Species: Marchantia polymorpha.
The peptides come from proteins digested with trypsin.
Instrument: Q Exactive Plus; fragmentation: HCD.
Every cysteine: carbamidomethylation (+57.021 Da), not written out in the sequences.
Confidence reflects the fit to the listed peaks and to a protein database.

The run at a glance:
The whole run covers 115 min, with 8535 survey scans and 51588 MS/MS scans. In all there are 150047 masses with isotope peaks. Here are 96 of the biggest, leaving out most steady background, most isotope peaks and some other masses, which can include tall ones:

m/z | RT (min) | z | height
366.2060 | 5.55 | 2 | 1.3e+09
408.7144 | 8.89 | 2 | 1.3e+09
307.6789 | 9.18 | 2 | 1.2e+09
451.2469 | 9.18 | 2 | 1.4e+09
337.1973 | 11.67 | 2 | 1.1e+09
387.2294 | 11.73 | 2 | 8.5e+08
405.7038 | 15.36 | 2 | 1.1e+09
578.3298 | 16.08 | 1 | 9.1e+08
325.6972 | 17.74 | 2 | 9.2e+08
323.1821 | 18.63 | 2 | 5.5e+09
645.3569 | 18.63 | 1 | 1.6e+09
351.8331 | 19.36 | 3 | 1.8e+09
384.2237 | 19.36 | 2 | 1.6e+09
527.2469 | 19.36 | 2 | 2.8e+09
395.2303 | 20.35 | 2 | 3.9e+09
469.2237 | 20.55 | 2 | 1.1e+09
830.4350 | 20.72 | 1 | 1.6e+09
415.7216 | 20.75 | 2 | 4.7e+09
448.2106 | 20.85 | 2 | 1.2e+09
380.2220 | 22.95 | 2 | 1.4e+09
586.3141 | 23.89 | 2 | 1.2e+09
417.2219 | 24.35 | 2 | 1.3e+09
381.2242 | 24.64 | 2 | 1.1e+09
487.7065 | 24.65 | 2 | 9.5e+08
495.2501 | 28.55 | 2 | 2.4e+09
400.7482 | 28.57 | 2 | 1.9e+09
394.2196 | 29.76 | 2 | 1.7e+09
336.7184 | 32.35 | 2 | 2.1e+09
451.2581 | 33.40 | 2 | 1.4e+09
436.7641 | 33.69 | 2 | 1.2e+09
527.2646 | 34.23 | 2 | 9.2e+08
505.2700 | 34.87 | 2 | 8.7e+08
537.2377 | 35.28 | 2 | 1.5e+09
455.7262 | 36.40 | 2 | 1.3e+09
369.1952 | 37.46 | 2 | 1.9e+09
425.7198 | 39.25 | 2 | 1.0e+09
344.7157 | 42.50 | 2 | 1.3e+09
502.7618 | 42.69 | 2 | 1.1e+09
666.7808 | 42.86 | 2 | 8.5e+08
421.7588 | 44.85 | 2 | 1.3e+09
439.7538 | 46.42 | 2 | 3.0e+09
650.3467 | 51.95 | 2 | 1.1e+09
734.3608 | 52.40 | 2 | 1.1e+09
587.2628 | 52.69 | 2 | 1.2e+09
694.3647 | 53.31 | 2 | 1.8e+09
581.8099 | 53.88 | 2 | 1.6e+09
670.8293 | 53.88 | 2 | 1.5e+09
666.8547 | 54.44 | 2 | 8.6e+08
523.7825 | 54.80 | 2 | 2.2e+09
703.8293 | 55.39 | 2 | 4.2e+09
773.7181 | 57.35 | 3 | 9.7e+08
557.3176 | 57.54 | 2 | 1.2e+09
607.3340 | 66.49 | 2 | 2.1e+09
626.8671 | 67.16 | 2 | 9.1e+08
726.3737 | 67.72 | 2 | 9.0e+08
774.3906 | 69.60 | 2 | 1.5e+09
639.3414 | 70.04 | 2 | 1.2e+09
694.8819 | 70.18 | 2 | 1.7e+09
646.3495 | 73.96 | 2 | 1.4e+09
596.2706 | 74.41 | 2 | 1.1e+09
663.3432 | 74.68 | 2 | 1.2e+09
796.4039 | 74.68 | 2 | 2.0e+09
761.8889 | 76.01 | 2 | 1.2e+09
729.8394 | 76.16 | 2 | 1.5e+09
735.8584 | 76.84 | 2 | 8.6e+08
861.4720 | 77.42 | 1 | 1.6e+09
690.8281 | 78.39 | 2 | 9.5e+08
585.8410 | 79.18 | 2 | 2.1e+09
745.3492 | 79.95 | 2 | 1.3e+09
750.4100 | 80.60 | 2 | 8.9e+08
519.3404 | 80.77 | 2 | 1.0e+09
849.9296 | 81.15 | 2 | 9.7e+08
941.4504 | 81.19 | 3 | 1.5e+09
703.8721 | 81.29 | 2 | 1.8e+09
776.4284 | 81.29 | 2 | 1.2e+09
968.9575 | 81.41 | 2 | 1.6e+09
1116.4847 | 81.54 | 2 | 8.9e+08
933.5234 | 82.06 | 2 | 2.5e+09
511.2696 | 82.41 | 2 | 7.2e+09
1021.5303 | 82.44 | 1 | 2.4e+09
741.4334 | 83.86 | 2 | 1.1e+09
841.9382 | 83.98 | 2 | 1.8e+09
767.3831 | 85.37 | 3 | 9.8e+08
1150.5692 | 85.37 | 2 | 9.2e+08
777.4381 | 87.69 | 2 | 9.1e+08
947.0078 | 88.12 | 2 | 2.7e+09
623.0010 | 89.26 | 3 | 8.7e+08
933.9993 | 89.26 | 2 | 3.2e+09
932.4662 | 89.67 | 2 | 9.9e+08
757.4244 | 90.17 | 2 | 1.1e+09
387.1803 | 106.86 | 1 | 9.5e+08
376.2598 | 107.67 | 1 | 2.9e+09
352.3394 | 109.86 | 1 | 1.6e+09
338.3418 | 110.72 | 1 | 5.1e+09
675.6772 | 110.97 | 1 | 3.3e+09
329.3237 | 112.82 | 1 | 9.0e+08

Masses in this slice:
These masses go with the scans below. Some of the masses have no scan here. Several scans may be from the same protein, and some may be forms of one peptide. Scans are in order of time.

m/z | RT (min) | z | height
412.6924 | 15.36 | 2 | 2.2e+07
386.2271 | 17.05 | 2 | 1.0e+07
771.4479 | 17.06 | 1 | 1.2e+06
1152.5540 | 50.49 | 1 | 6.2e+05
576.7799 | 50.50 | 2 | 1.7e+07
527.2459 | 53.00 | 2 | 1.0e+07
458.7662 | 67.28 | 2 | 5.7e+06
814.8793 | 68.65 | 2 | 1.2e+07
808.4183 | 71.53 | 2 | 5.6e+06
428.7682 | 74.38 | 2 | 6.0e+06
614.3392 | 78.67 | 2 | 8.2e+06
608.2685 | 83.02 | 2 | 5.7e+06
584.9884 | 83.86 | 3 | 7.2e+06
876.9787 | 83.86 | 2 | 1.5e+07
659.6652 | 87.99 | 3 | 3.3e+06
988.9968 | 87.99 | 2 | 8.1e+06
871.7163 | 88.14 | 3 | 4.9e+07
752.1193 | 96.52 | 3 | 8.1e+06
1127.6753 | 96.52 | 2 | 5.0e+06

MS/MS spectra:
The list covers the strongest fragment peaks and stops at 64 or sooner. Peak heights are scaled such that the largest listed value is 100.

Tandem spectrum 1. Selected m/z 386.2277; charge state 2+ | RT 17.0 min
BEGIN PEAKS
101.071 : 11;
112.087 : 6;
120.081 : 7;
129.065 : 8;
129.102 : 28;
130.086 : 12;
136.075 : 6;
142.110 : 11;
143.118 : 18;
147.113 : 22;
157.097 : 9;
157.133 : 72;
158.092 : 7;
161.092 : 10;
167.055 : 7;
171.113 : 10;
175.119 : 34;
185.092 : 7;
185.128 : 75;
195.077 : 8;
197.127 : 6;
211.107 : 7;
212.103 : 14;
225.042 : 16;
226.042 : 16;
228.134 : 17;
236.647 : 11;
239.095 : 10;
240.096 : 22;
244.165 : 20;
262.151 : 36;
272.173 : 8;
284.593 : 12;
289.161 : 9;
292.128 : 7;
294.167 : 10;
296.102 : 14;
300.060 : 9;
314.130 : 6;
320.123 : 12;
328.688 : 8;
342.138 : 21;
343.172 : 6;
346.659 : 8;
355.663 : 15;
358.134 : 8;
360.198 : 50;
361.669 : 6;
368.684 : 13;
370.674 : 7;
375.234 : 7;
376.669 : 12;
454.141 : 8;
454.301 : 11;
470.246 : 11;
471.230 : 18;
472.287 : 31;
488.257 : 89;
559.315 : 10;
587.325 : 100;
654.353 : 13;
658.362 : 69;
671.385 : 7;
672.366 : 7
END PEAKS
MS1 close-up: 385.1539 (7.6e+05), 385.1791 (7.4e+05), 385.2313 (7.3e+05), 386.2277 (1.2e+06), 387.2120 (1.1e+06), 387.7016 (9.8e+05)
Candidate sequences:
* LAVQANR [confident, 99%]
Peak labels:
mz,ion
175.119,y1
289.161,y2
360.198,y3
488.257,y4
587.325,y5
294.167,y5++
658.362,y6
185.128,b2
158.092,y1-NH3
343.172,y3-NH3
470.246,y4-H2O
471.230,y4-NH3
157.133,a2
143.118,int AV-CO
171.113,int AV
228.134,int VQ
101.071,immonium Q
112.087,immonium R-NH3

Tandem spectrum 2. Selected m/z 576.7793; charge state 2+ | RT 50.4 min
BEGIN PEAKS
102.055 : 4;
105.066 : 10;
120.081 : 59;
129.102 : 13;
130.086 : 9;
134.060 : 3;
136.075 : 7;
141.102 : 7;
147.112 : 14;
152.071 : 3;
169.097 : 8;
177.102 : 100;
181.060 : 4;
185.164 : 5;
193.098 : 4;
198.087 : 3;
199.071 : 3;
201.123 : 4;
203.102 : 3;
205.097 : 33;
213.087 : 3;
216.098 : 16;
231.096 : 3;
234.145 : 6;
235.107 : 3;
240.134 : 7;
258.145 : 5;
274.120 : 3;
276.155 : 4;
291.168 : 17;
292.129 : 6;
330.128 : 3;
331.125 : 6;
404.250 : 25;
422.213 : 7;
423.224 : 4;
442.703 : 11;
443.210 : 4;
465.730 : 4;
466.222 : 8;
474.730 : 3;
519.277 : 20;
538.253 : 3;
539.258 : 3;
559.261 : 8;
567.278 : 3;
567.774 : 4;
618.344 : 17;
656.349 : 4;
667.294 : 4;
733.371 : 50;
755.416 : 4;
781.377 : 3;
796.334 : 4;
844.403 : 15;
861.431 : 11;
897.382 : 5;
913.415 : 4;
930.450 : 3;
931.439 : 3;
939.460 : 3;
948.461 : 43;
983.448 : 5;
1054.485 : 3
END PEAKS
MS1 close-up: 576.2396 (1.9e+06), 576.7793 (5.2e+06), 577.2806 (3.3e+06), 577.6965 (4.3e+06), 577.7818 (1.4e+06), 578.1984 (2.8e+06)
Candidate sequences:
* GFSQDVDLGSK [confident, 99%]
Peak labels:
mz,ion
147.112,y1
234.145,y2
291.168,y3
404.250,y4
519.277,y5
618.344,y6
733.371,y7
861.431,y8
948.461,y9
474.730,y9++
205.097,b2
292.129,b3
129.102,y1-H2O
130.086,y1-NH3
844.403,y8-NH3
422.213,y8-H2O++
930.450,y9-H2O
931.439,y9-NH3
465.730,y9-H2O++
466.222,y9-NH3++
539.258,y10-H2O++
274.120,b3-H2O
177.102,a2
567.774,parent-H2O++
198.087,int SQ-H2O
216.098,int SQ
235.107,int FS
240.134,int LGS-H2O
258.145,int LGS
330.128,int DVD
331.125,int SQD
443.210,int DVDL
120.081,immonium F

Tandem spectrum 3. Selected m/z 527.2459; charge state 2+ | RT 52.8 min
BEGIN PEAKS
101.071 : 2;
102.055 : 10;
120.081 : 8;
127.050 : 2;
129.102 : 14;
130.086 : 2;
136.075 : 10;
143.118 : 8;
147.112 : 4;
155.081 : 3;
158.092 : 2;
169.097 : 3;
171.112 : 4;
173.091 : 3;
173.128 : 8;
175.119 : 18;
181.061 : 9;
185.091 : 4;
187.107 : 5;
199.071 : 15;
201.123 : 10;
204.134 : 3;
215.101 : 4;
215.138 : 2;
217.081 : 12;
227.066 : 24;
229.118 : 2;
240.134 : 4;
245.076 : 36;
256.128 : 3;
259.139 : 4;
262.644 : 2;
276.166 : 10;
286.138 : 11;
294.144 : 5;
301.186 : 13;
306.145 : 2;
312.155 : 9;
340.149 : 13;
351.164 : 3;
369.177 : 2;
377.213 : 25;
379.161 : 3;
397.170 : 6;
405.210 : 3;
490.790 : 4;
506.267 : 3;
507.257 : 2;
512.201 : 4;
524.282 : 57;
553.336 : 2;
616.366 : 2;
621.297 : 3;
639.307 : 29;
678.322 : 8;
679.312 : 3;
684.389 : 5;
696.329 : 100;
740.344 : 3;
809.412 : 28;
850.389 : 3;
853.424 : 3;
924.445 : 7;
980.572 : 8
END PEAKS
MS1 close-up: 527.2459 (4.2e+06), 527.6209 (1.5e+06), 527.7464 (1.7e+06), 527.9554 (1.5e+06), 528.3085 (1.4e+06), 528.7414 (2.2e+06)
Candidate sequences:
* EDLGDFTTR [confident, 99%]
Peak labels:
mz,ion
175.119,y1
276.166,y2
377.213,y3
524.282,y4
262.644,y4++
639.307,y5
696.329,y6
809.412,y7
405.210,y7++
924.445,y8
245.076,b2
158.092,y1-NH3
259.139,y2-NH3
506.267,y4-H2O
507.257,y4-NH3
621.297,y5-H2O
678.322,y6-H2O
227.066,b2-H2O
340.149,b3-H2O
397.170,b4-H2O
512.201,b5-H2O
102.055,a1
217.081,a2
143.118,int LG-CO
171.112,int LG
201.123,int DL-CO
229.118,int DL
286.138,int DLG
120.081,immonium F

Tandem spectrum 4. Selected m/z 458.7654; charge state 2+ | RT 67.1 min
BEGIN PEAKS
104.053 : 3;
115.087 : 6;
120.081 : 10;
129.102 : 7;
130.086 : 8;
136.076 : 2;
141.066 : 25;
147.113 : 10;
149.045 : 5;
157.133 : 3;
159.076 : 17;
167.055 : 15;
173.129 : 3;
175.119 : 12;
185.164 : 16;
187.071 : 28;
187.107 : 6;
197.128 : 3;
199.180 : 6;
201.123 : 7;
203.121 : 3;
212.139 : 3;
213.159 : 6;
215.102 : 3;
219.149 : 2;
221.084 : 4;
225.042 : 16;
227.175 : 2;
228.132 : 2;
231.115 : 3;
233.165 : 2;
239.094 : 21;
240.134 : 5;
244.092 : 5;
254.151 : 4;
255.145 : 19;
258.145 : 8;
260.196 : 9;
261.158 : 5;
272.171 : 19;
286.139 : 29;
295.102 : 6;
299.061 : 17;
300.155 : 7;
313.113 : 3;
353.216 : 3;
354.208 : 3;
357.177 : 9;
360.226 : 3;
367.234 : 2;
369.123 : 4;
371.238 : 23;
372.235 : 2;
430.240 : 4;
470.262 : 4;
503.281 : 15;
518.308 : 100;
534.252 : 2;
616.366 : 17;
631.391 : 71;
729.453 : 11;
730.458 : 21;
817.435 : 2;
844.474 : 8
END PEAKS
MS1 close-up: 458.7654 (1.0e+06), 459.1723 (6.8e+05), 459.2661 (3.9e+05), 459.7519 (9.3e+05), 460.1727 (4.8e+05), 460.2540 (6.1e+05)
Candidate sequences:
* ADVLFVPR [confident, 99%]
Peak labels:
mz,ion
175.119,y1
272.171,y2
371.238,y3
518.308,y4
631.391,y5
730.458,y6
187.071,b2
286.139,b3
255.145,y2-NH3
159.076,a2
258.145,a3
185.164,int VL-CO
187.107,int DV-CO
197.128,int VP
213.159,int VL
215.102,int DV
233.165,int LF-CO
261.158,int LF
360.226,int VLF
120.081,immonium F

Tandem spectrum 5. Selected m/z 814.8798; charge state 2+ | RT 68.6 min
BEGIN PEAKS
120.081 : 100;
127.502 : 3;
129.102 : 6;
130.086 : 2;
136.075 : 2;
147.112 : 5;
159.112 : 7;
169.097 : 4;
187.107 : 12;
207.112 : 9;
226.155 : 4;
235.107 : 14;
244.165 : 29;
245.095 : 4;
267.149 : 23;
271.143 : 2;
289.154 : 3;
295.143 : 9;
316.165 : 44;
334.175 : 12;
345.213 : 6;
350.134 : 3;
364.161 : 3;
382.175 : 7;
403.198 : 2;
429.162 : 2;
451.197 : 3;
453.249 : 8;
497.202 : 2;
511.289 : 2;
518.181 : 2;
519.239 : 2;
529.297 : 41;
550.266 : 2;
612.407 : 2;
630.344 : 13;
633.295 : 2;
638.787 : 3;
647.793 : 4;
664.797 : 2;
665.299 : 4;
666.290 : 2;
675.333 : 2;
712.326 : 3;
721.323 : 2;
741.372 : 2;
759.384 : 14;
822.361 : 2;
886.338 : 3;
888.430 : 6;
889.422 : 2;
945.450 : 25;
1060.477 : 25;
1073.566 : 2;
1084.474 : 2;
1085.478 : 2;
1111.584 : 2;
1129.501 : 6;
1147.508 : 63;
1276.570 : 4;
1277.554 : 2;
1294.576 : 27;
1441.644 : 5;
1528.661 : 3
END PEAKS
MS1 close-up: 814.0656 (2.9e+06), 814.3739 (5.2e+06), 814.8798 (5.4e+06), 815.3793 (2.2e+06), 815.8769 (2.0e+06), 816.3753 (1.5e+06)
Candidate sequences:
* VSFFSDGEETPSTPK with an M+1 precursor [confident, 99%]
Peak labels:
mz,ion
147.112,y1
244.165,y2
345.213,y3
529.297,y5
630.344,y6
759.384,y7
888.430,y8
945.450,y9
1060.477,y10
1147.508,y11
1294.576,y12
647.793,y12++
1441.644,y13
721.323,y13++
187.107,b2
334.175,b3
129.102,y1-H2O
130.086,y1-NH3
226.155,y2-H2O
511.289,y5-H2O
741.372,y7-H2O
1129.501,y11-H2O
1276.570,y12-H2O
1277.554,y12-NH3
638.787,y12-H2O++
712.326,y13-H2O++
169.097,b2-H2O
316.165,b3-H2O
550.266,b5-H2O
159.112,a2
207.112,int SF-CO
235.107,int SF
267.149,int FF-CO
295.143,int FF
350.134,int FSD
382.175,int SFF
497.202,int FFSD
120.081,immonium F

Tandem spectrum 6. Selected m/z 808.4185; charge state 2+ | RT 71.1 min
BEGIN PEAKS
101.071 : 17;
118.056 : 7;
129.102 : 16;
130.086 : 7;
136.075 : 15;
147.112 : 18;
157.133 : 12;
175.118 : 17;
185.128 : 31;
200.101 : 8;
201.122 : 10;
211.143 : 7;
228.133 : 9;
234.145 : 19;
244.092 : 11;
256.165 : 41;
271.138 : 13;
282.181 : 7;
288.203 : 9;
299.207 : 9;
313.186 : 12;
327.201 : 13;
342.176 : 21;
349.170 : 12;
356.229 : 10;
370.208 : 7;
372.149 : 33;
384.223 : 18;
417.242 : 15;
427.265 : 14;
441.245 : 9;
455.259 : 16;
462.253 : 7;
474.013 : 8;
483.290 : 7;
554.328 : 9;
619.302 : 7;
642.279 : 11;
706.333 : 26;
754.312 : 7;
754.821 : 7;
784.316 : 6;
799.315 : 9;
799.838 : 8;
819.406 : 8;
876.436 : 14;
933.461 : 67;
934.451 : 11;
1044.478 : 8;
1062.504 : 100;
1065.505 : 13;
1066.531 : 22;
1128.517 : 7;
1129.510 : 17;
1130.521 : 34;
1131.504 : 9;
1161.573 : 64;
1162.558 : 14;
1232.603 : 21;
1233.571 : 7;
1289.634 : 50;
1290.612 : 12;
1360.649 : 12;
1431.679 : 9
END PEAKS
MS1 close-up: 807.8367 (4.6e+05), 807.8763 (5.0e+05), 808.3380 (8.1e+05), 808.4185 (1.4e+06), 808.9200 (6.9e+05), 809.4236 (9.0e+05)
Candidate sequences:
* LAAAGAVEGGLSSDELR [confident, 99%]
Peak labels:
mz,ion
175.118,y1
288.203,y2
417.242,y3
619.302,y5
706.333,y6
819.406,y7
876.436,y8
933.461,y9
1062.504,y10
1161.573,y11
1232.603,y12
1289.634,y13
1360.649,y14
1431.679,y15
185.128,b2
256.165,b3
327.201,b4
384.223,b5
455.259,b6
554.328,b7
1044.478,y10-H2O
157.133,a2
299.207,a4
356.229,a5
427.265,a6
200.101,int AAG
201.122,int LS
228.133,int GAV
244.092,int EGG
271.138,int AAAG

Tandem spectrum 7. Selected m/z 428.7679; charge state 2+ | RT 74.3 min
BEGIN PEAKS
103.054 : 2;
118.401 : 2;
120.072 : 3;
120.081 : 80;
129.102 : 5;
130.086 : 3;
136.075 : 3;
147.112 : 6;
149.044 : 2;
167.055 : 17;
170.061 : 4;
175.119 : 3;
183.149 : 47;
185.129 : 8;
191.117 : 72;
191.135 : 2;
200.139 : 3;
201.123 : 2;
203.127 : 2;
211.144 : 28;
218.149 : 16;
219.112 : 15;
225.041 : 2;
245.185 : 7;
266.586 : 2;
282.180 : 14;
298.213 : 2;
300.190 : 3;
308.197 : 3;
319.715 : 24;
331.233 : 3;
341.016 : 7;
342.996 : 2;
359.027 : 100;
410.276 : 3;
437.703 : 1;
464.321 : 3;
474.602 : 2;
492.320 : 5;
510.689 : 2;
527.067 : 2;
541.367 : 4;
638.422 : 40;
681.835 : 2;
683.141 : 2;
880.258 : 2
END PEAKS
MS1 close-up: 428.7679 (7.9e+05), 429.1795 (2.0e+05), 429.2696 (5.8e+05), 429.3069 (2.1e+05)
Candidate sequences:
* AFPIPLAK [probable, 85%]
Peak labels:
mz,ion
147.112,y1
218.149,y2
331.233,y3
541.367,y5
638.422,y6
319.715,y6++
219.112,b2
129.102,y1-H2O
130.086,y1-NH3
200.139,y2-H2O
201.123,y2-NH3
410.276,y4-H2O
191.117,a2
183.149,int PI-CO
185.129,int LA
211.144,int PI
282.180,int PLA
308.197,int PIP
492.320,int PIPLA
120.081,immonium F

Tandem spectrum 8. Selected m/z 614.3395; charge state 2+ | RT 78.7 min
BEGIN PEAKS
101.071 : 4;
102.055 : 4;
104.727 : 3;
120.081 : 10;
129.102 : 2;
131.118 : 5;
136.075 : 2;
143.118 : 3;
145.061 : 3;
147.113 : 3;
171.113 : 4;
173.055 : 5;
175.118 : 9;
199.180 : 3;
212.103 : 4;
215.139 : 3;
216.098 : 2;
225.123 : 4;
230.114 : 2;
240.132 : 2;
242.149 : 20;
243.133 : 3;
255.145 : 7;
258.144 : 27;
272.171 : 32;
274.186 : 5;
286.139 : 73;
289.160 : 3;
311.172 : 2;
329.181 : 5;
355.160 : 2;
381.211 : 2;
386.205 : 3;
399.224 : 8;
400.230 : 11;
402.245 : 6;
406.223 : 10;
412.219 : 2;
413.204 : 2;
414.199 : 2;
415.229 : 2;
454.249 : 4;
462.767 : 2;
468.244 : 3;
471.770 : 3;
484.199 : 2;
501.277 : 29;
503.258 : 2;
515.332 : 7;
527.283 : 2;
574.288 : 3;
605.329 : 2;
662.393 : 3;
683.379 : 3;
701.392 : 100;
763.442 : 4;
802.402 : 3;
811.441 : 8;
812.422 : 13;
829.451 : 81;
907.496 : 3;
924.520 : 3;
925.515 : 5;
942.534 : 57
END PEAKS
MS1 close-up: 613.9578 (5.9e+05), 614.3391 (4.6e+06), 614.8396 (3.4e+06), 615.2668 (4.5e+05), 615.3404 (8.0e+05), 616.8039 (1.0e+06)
Candidate sequences:
* DGILQSLTQPR [confident, 99%]
Peak labels:
mz,ion
175.118,y1
272.171,y2
400.230,y3
501.277,y4
701.392,y6
829.451,y7
415.229,y7++
942.534,y8
471.770,y8++
173.055,b2
286.139,b3
399.224,b4
527.283,b5
255.145,y2-NH3
683.379,y6-H2O
811.441,y7-H2O
812.422,y7-NH3
406.223,y7-H2O++
924.520,y8-H2O
925.515,y8-NH3
462.767,y8-H2O++
381.211,b4-H2O
145.061,a2
258.144,a3
605.329,parent-H2O++
143.118,int GI-CO
171.113,int GI
212.103,int TQ-H2O
215.139,int LT
216.098,int QS
230.114,int TQ
242.149,int LQ
311.172,int LQS-H2O
329.181,int LQS
101.071,immonium Q

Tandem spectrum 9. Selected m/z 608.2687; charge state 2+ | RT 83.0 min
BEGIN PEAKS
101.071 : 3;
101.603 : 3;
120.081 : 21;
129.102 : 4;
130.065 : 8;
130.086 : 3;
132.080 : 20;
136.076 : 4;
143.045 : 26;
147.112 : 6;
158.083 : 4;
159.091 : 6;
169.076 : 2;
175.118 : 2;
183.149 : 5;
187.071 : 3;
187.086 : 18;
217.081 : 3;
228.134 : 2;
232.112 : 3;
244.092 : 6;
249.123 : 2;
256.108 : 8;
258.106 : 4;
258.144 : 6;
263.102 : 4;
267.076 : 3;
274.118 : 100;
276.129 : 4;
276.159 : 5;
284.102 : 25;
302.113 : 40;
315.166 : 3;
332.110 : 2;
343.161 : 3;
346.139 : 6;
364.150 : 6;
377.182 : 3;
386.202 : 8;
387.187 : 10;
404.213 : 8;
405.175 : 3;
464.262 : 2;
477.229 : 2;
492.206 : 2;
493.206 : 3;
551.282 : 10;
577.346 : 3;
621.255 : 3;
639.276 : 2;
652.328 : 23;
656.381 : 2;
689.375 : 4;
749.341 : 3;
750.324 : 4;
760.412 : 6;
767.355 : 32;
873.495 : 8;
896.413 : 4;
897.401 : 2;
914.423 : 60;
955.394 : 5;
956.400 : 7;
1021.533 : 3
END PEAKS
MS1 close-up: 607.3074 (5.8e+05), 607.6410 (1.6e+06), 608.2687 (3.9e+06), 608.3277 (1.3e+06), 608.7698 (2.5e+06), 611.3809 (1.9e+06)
Candidate sequences:
* DWFDTFQEK [confident, 99%]
Peak labels:
mz,ion
147.112,y1
404.213,y3
551.282,y4
652.328,y5
767.355,y6
914.423,y7
302.113,b2
129.102,y1-H2O
130.086,y1-NH3
258.144,y2-H2O
386.202,y3-H2O
387.187,y3-NH3
749.341,y6-H2O
750.324,y6-NH3
896.413,y7-H2O
897.401,y7-NH3
284.102,b2-H2O
274.118,a2
217.081,int DT
249.123,int TF
258.106,int QE
263.102,int FD
346.139,int FDT-H2O
364.150,int FDT
377.182,int TFQ
405.175,int FQE
492.206,int DTFQ
101.071,immonium Q
120.081,immonium F
159.091,immonium W

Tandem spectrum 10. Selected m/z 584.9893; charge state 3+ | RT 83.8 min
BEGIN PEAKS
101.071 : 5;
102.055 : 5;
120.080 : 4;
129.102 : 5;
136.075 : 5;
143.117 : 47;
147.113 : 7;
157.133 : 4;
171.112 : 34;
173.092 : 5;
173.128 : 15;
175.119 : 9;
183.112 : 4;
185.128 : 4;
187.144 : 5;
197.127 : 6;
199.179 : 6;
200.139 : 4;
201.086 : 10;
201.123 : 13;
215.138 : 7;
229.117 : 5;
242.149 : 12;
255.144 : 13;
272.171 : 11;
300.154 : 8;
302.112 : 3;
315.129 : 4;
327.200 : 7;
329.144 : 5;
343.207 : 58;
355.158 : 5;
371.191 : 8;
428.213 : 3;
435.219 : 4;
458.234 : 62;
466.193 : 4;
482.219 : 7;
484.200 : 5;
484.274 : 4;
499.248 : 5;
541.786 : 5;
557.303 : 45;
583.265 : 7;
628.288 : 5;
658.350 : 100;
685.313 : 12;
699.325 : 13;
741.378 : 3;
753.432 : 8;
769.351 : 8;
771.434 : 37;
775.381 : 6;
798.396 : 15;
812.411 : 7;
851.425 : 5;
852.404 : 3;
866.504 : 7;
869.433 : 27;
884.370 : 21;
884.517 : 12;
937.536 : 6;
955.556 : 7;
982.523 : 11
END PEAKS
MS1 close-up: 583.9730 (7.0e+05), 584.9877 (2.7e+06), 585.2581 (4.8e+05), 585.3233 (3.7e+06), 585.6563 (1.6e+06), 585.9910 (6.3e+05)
Candidate sequences:
* AVAEQGELALLTVDAPR [confident, 99%]
Peak labels:
mz,ion
175.119,y1
272.171,y2
343.207,y3
458.234,y4
557.303,y5
658.350,y6
771.434,y7
884.517,y8
955.556,y9
171.112,b2
242.149,b3
371.191,b4
499.248,b5
685.313,b7
798.396,b8
869.433,b9
982.523,b10
255.144,y2-NH3
866.504,y8-H2O
937.536,y9-H2O
482.219,b5-NH3
851.425,b9-H2O
852.404,b9-NH3
143.117,a2
157.133,int LA-CO
173.092,int AE-CO
173.128,int TV-CO
183.112,int TV-H2O
185.128,int LA
187.144,int LT-CO
197.127,int LT-H2O
201.086,int AE
201.123,int TV
215.138,int LT
300.154,int VAE
315.129,int EQG
329.144,int AEQ
428.213,int VAEQ
101.071,immonium Q
102.055,immonium E

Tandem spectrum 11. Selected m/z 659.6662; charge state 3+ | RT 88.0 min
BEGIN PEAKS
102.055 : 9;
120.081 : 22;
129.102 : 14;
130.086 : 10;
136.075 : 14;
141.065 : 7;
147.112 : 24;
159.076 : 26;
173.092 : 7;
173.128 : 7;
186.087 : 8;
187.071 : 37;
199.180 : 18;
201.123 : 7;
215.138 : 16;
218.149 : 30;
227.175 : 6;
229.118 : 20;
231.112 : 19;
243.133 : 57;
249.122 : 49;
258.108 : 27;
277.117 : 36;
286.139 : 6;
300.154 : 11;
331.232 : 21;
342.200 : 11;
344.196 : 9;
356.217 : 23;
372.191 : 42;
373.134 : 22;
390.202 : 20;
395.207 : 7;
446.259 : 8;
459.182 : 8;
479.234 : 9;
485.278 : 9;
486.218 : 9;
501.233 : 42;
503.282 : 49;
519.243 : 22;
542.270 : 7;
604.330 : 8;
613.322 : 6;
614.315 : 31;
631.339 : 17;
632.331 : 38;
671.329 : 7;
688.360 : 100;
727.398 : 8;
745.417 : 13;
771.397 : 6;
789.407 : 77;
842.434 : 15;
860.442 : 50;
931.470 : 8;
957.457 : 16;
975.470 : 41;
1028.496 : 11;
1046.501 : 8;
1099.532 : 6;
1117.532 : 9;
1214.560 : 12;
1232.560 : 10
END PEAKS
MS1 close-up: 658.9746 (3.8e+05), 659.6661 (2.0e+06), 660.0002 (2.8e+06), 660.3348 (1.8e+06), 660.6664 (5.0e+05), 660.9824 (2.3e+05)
Candidate sequences:
* EFLELIDAADATGQGDIAK [confident, 99%]
Peak labels:
mz,ion
147.112,y1
218.149,y2
331.232,y3
446.259,y4
503.282,y5
631.339,y6
688.360,y7
789.407,y8
395.207,y8++
975.470,y10
1046.501,y11
1232.560,y13
277.117,b2
390.202,b3
519.243,b4
632.331,b5
745.417,b6
860.442,b7
931.470,b8
1117.532,b10
129.102,y1-H2O
130.086,y1-NH3
201.123,y2-NH3
613.322,y6-H2O
671.329,y7-NH3
771.397,y8-H2O
957.457,y10-H2O
479.234,y10-H2O++
1028.496,y11-H2O
1214.560,y13-H2O
372.191,b3-H2O
501.233,b4-H2O
614.315,b5-H2O
727.398,b6-H2O
842.434,b7-H2O
1099.532,b10-H2O
102.055,a1
249.122,a2
604.330,a5
141.065,int TG-H2O
159.076,int TG
173.092,int AT
186.087,int GQ
187.071,int DA
199.180,int LI-CO
215.138,int LE-CO
227.175,int LI
229.118,int ID
243.133,int LE
258.108,int DAA
286.139,int GDI
300.154,int IDA
342.200,int LID
356.217,int LEL
373.134,int DAAD
120.081,immonium F

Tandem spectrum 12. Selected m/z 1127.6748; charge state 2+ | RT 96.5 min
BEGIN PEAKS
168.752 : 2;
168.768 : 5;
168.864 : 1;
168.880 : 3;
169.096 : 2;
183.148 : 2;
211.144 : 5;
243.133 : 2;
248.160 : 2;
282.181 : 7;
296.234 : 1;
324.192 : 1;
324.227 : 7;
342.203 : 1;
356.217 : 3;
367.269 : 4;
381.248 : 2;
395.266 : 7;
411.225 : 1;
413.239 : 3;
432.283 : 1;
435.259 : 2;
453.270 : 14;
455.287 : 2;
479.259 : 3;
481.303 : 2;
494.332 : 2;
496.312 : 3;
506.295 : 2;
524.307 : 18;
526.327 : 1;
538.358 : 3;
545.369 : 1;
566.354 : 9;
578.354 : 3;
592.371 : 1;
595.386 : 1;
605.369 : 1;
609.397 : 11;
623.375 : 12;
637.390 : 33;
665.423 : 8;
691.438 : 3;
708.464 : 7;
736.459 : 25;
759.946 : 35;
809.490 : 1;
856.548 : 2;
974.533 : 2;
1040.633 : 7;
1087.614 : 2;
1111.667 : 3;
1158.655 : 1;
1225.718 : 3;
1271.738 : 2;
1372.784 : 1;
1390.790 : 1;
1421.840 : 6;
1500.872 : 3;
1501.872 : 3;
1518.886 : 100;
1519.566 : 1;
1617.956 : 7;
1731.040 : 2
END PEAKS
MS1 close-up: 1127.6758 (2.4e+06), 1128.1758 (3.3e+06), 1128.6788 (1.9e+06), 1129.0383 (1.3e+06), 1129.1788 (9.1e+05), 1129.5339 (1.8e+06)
Candidate sequences:
* APLIEIVPPVNAPSPTILALTK [confident, 99%]
Peak labels:
mz,ion
248.160,y2
432.283,y4
545.369,y5
856.548,y8
1040.633,y10
1111.667,y11
1225.718,y12
1421.840,y14
1518.886,y15
759.946,y15++
1617.956,y16
1731.040,y17
169.096,b2
282.181,b3
395.266,b4
524.307,b5
637.390,b6
736.459,b7
1500.872,y15-H2O
1501.872,y15-NH3
506.295,b5-H2O
367.269,a4
496.312,a5
609.397,a6
708.464,a7
183.148,int PL-CO
211.144,int PL
243.133,int IE
324.192,int EIV-H2O
324.227,int PLI
342.203,int EIV
356.217,int LIE
453.270,int PLIE
455.287,int IEIV
479.259,int PPVNA
566.354,int PLIEI
665.423,int PLIEIV

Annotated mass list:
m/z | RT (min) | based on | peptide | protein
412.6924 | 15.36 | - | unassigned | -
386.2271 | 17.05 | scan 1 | LAVQANR | Uncharacterized protein (A0A176W1P3)
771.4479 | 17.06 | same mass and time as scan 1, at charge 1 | LAVQANR | Uncharacterized protein (A0A176W1P3)
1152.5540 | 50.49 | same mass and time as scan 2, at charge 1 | GFSQDVDLGSK | Uncharacterized protein (A0A176W1P3)
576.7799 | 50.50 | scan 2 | GFSQDVDLGSK | Uncharacterized protein (A0A176W1P3)
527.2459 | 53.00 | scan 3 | EDLGDFTTR | GYF domain-containing protein (A0A176VRI1)
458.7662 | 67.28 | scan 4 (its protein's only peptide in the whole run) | ADVLFVPR | Nucleoporin autopeptidase (A0A176W5L6) (rests on one peptide)
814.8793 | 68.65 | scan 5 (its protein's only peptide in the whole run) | VSFFSDGEETPSTPK with an M+1 precursor | Nucleoporin autopeptidase (A0A176W5L6) (rests on one peptide)
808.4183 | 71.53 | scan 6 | LAAAGAVEGGLSSDELR | Uncharacterized protein (A0A176W1P3)
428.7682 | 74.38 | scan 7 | AFPIPLAK | Uncharacterized protein (A0A176W1P3)
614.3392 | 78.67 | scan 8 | DGILQSLTQPR | Uncharacterized protein (A0A176W1P3)
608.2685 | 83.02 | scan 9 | DWFDTFQEK | GYF domain-containing protein (A0A176VRI1)
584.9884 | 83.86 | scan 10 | AVAEQGELALLTVDAPR | Uncharacterized protein (A0A176W1P3)
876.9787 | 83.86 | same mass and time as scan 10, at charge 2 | AVAEQGELALLTVDAPR | Uncharacterized protein (A0A176W1P3)
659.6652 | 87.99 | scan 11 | EFLELIDAADATGQGDIAK | Uncharacterized protein (A0A176W1P3)
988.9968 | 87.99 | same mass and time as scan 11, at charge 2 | EFLELIDAADATGQGDIAK | Uncharacterized protein (A0A176W1P3)
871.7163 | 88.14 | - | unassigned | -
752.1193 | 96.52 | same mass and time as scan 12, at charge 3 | APLIEIVPPVNAPSPTILALTK | Uncharacterized protein (A0A176W1P3)
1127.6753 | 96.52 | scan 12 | APLIEIVPPVNAPSPTILALTK | Uncharacterized protein (A0A176W1P3)

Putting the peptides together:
- Scans 1, 2, 6, 7, 8, 10, 11 and 12: 8 peptides of Uncharacterized protein (AXG93_4324s1290, A0A176W1P3). These scans cover residues 768-784, 969-979, 1008-1026, 1032-1048, 1063-1069, 1174-1206 and 1383-1390 of its 1478 residues.
- Scans 3 and 9: 2 peptides of GYF domain-containing protein (AXG93_1231s1160, A0A176VRI1). These scans cover residues 406-414 and 420-428 of its 450 residues.
- Scans 4 and 5: 2 peptides of Nucleoporin autopeptidase (AXG93_2490s1180, A0A176W5L6). These scans cover residues 701-723 of its 1932 residues.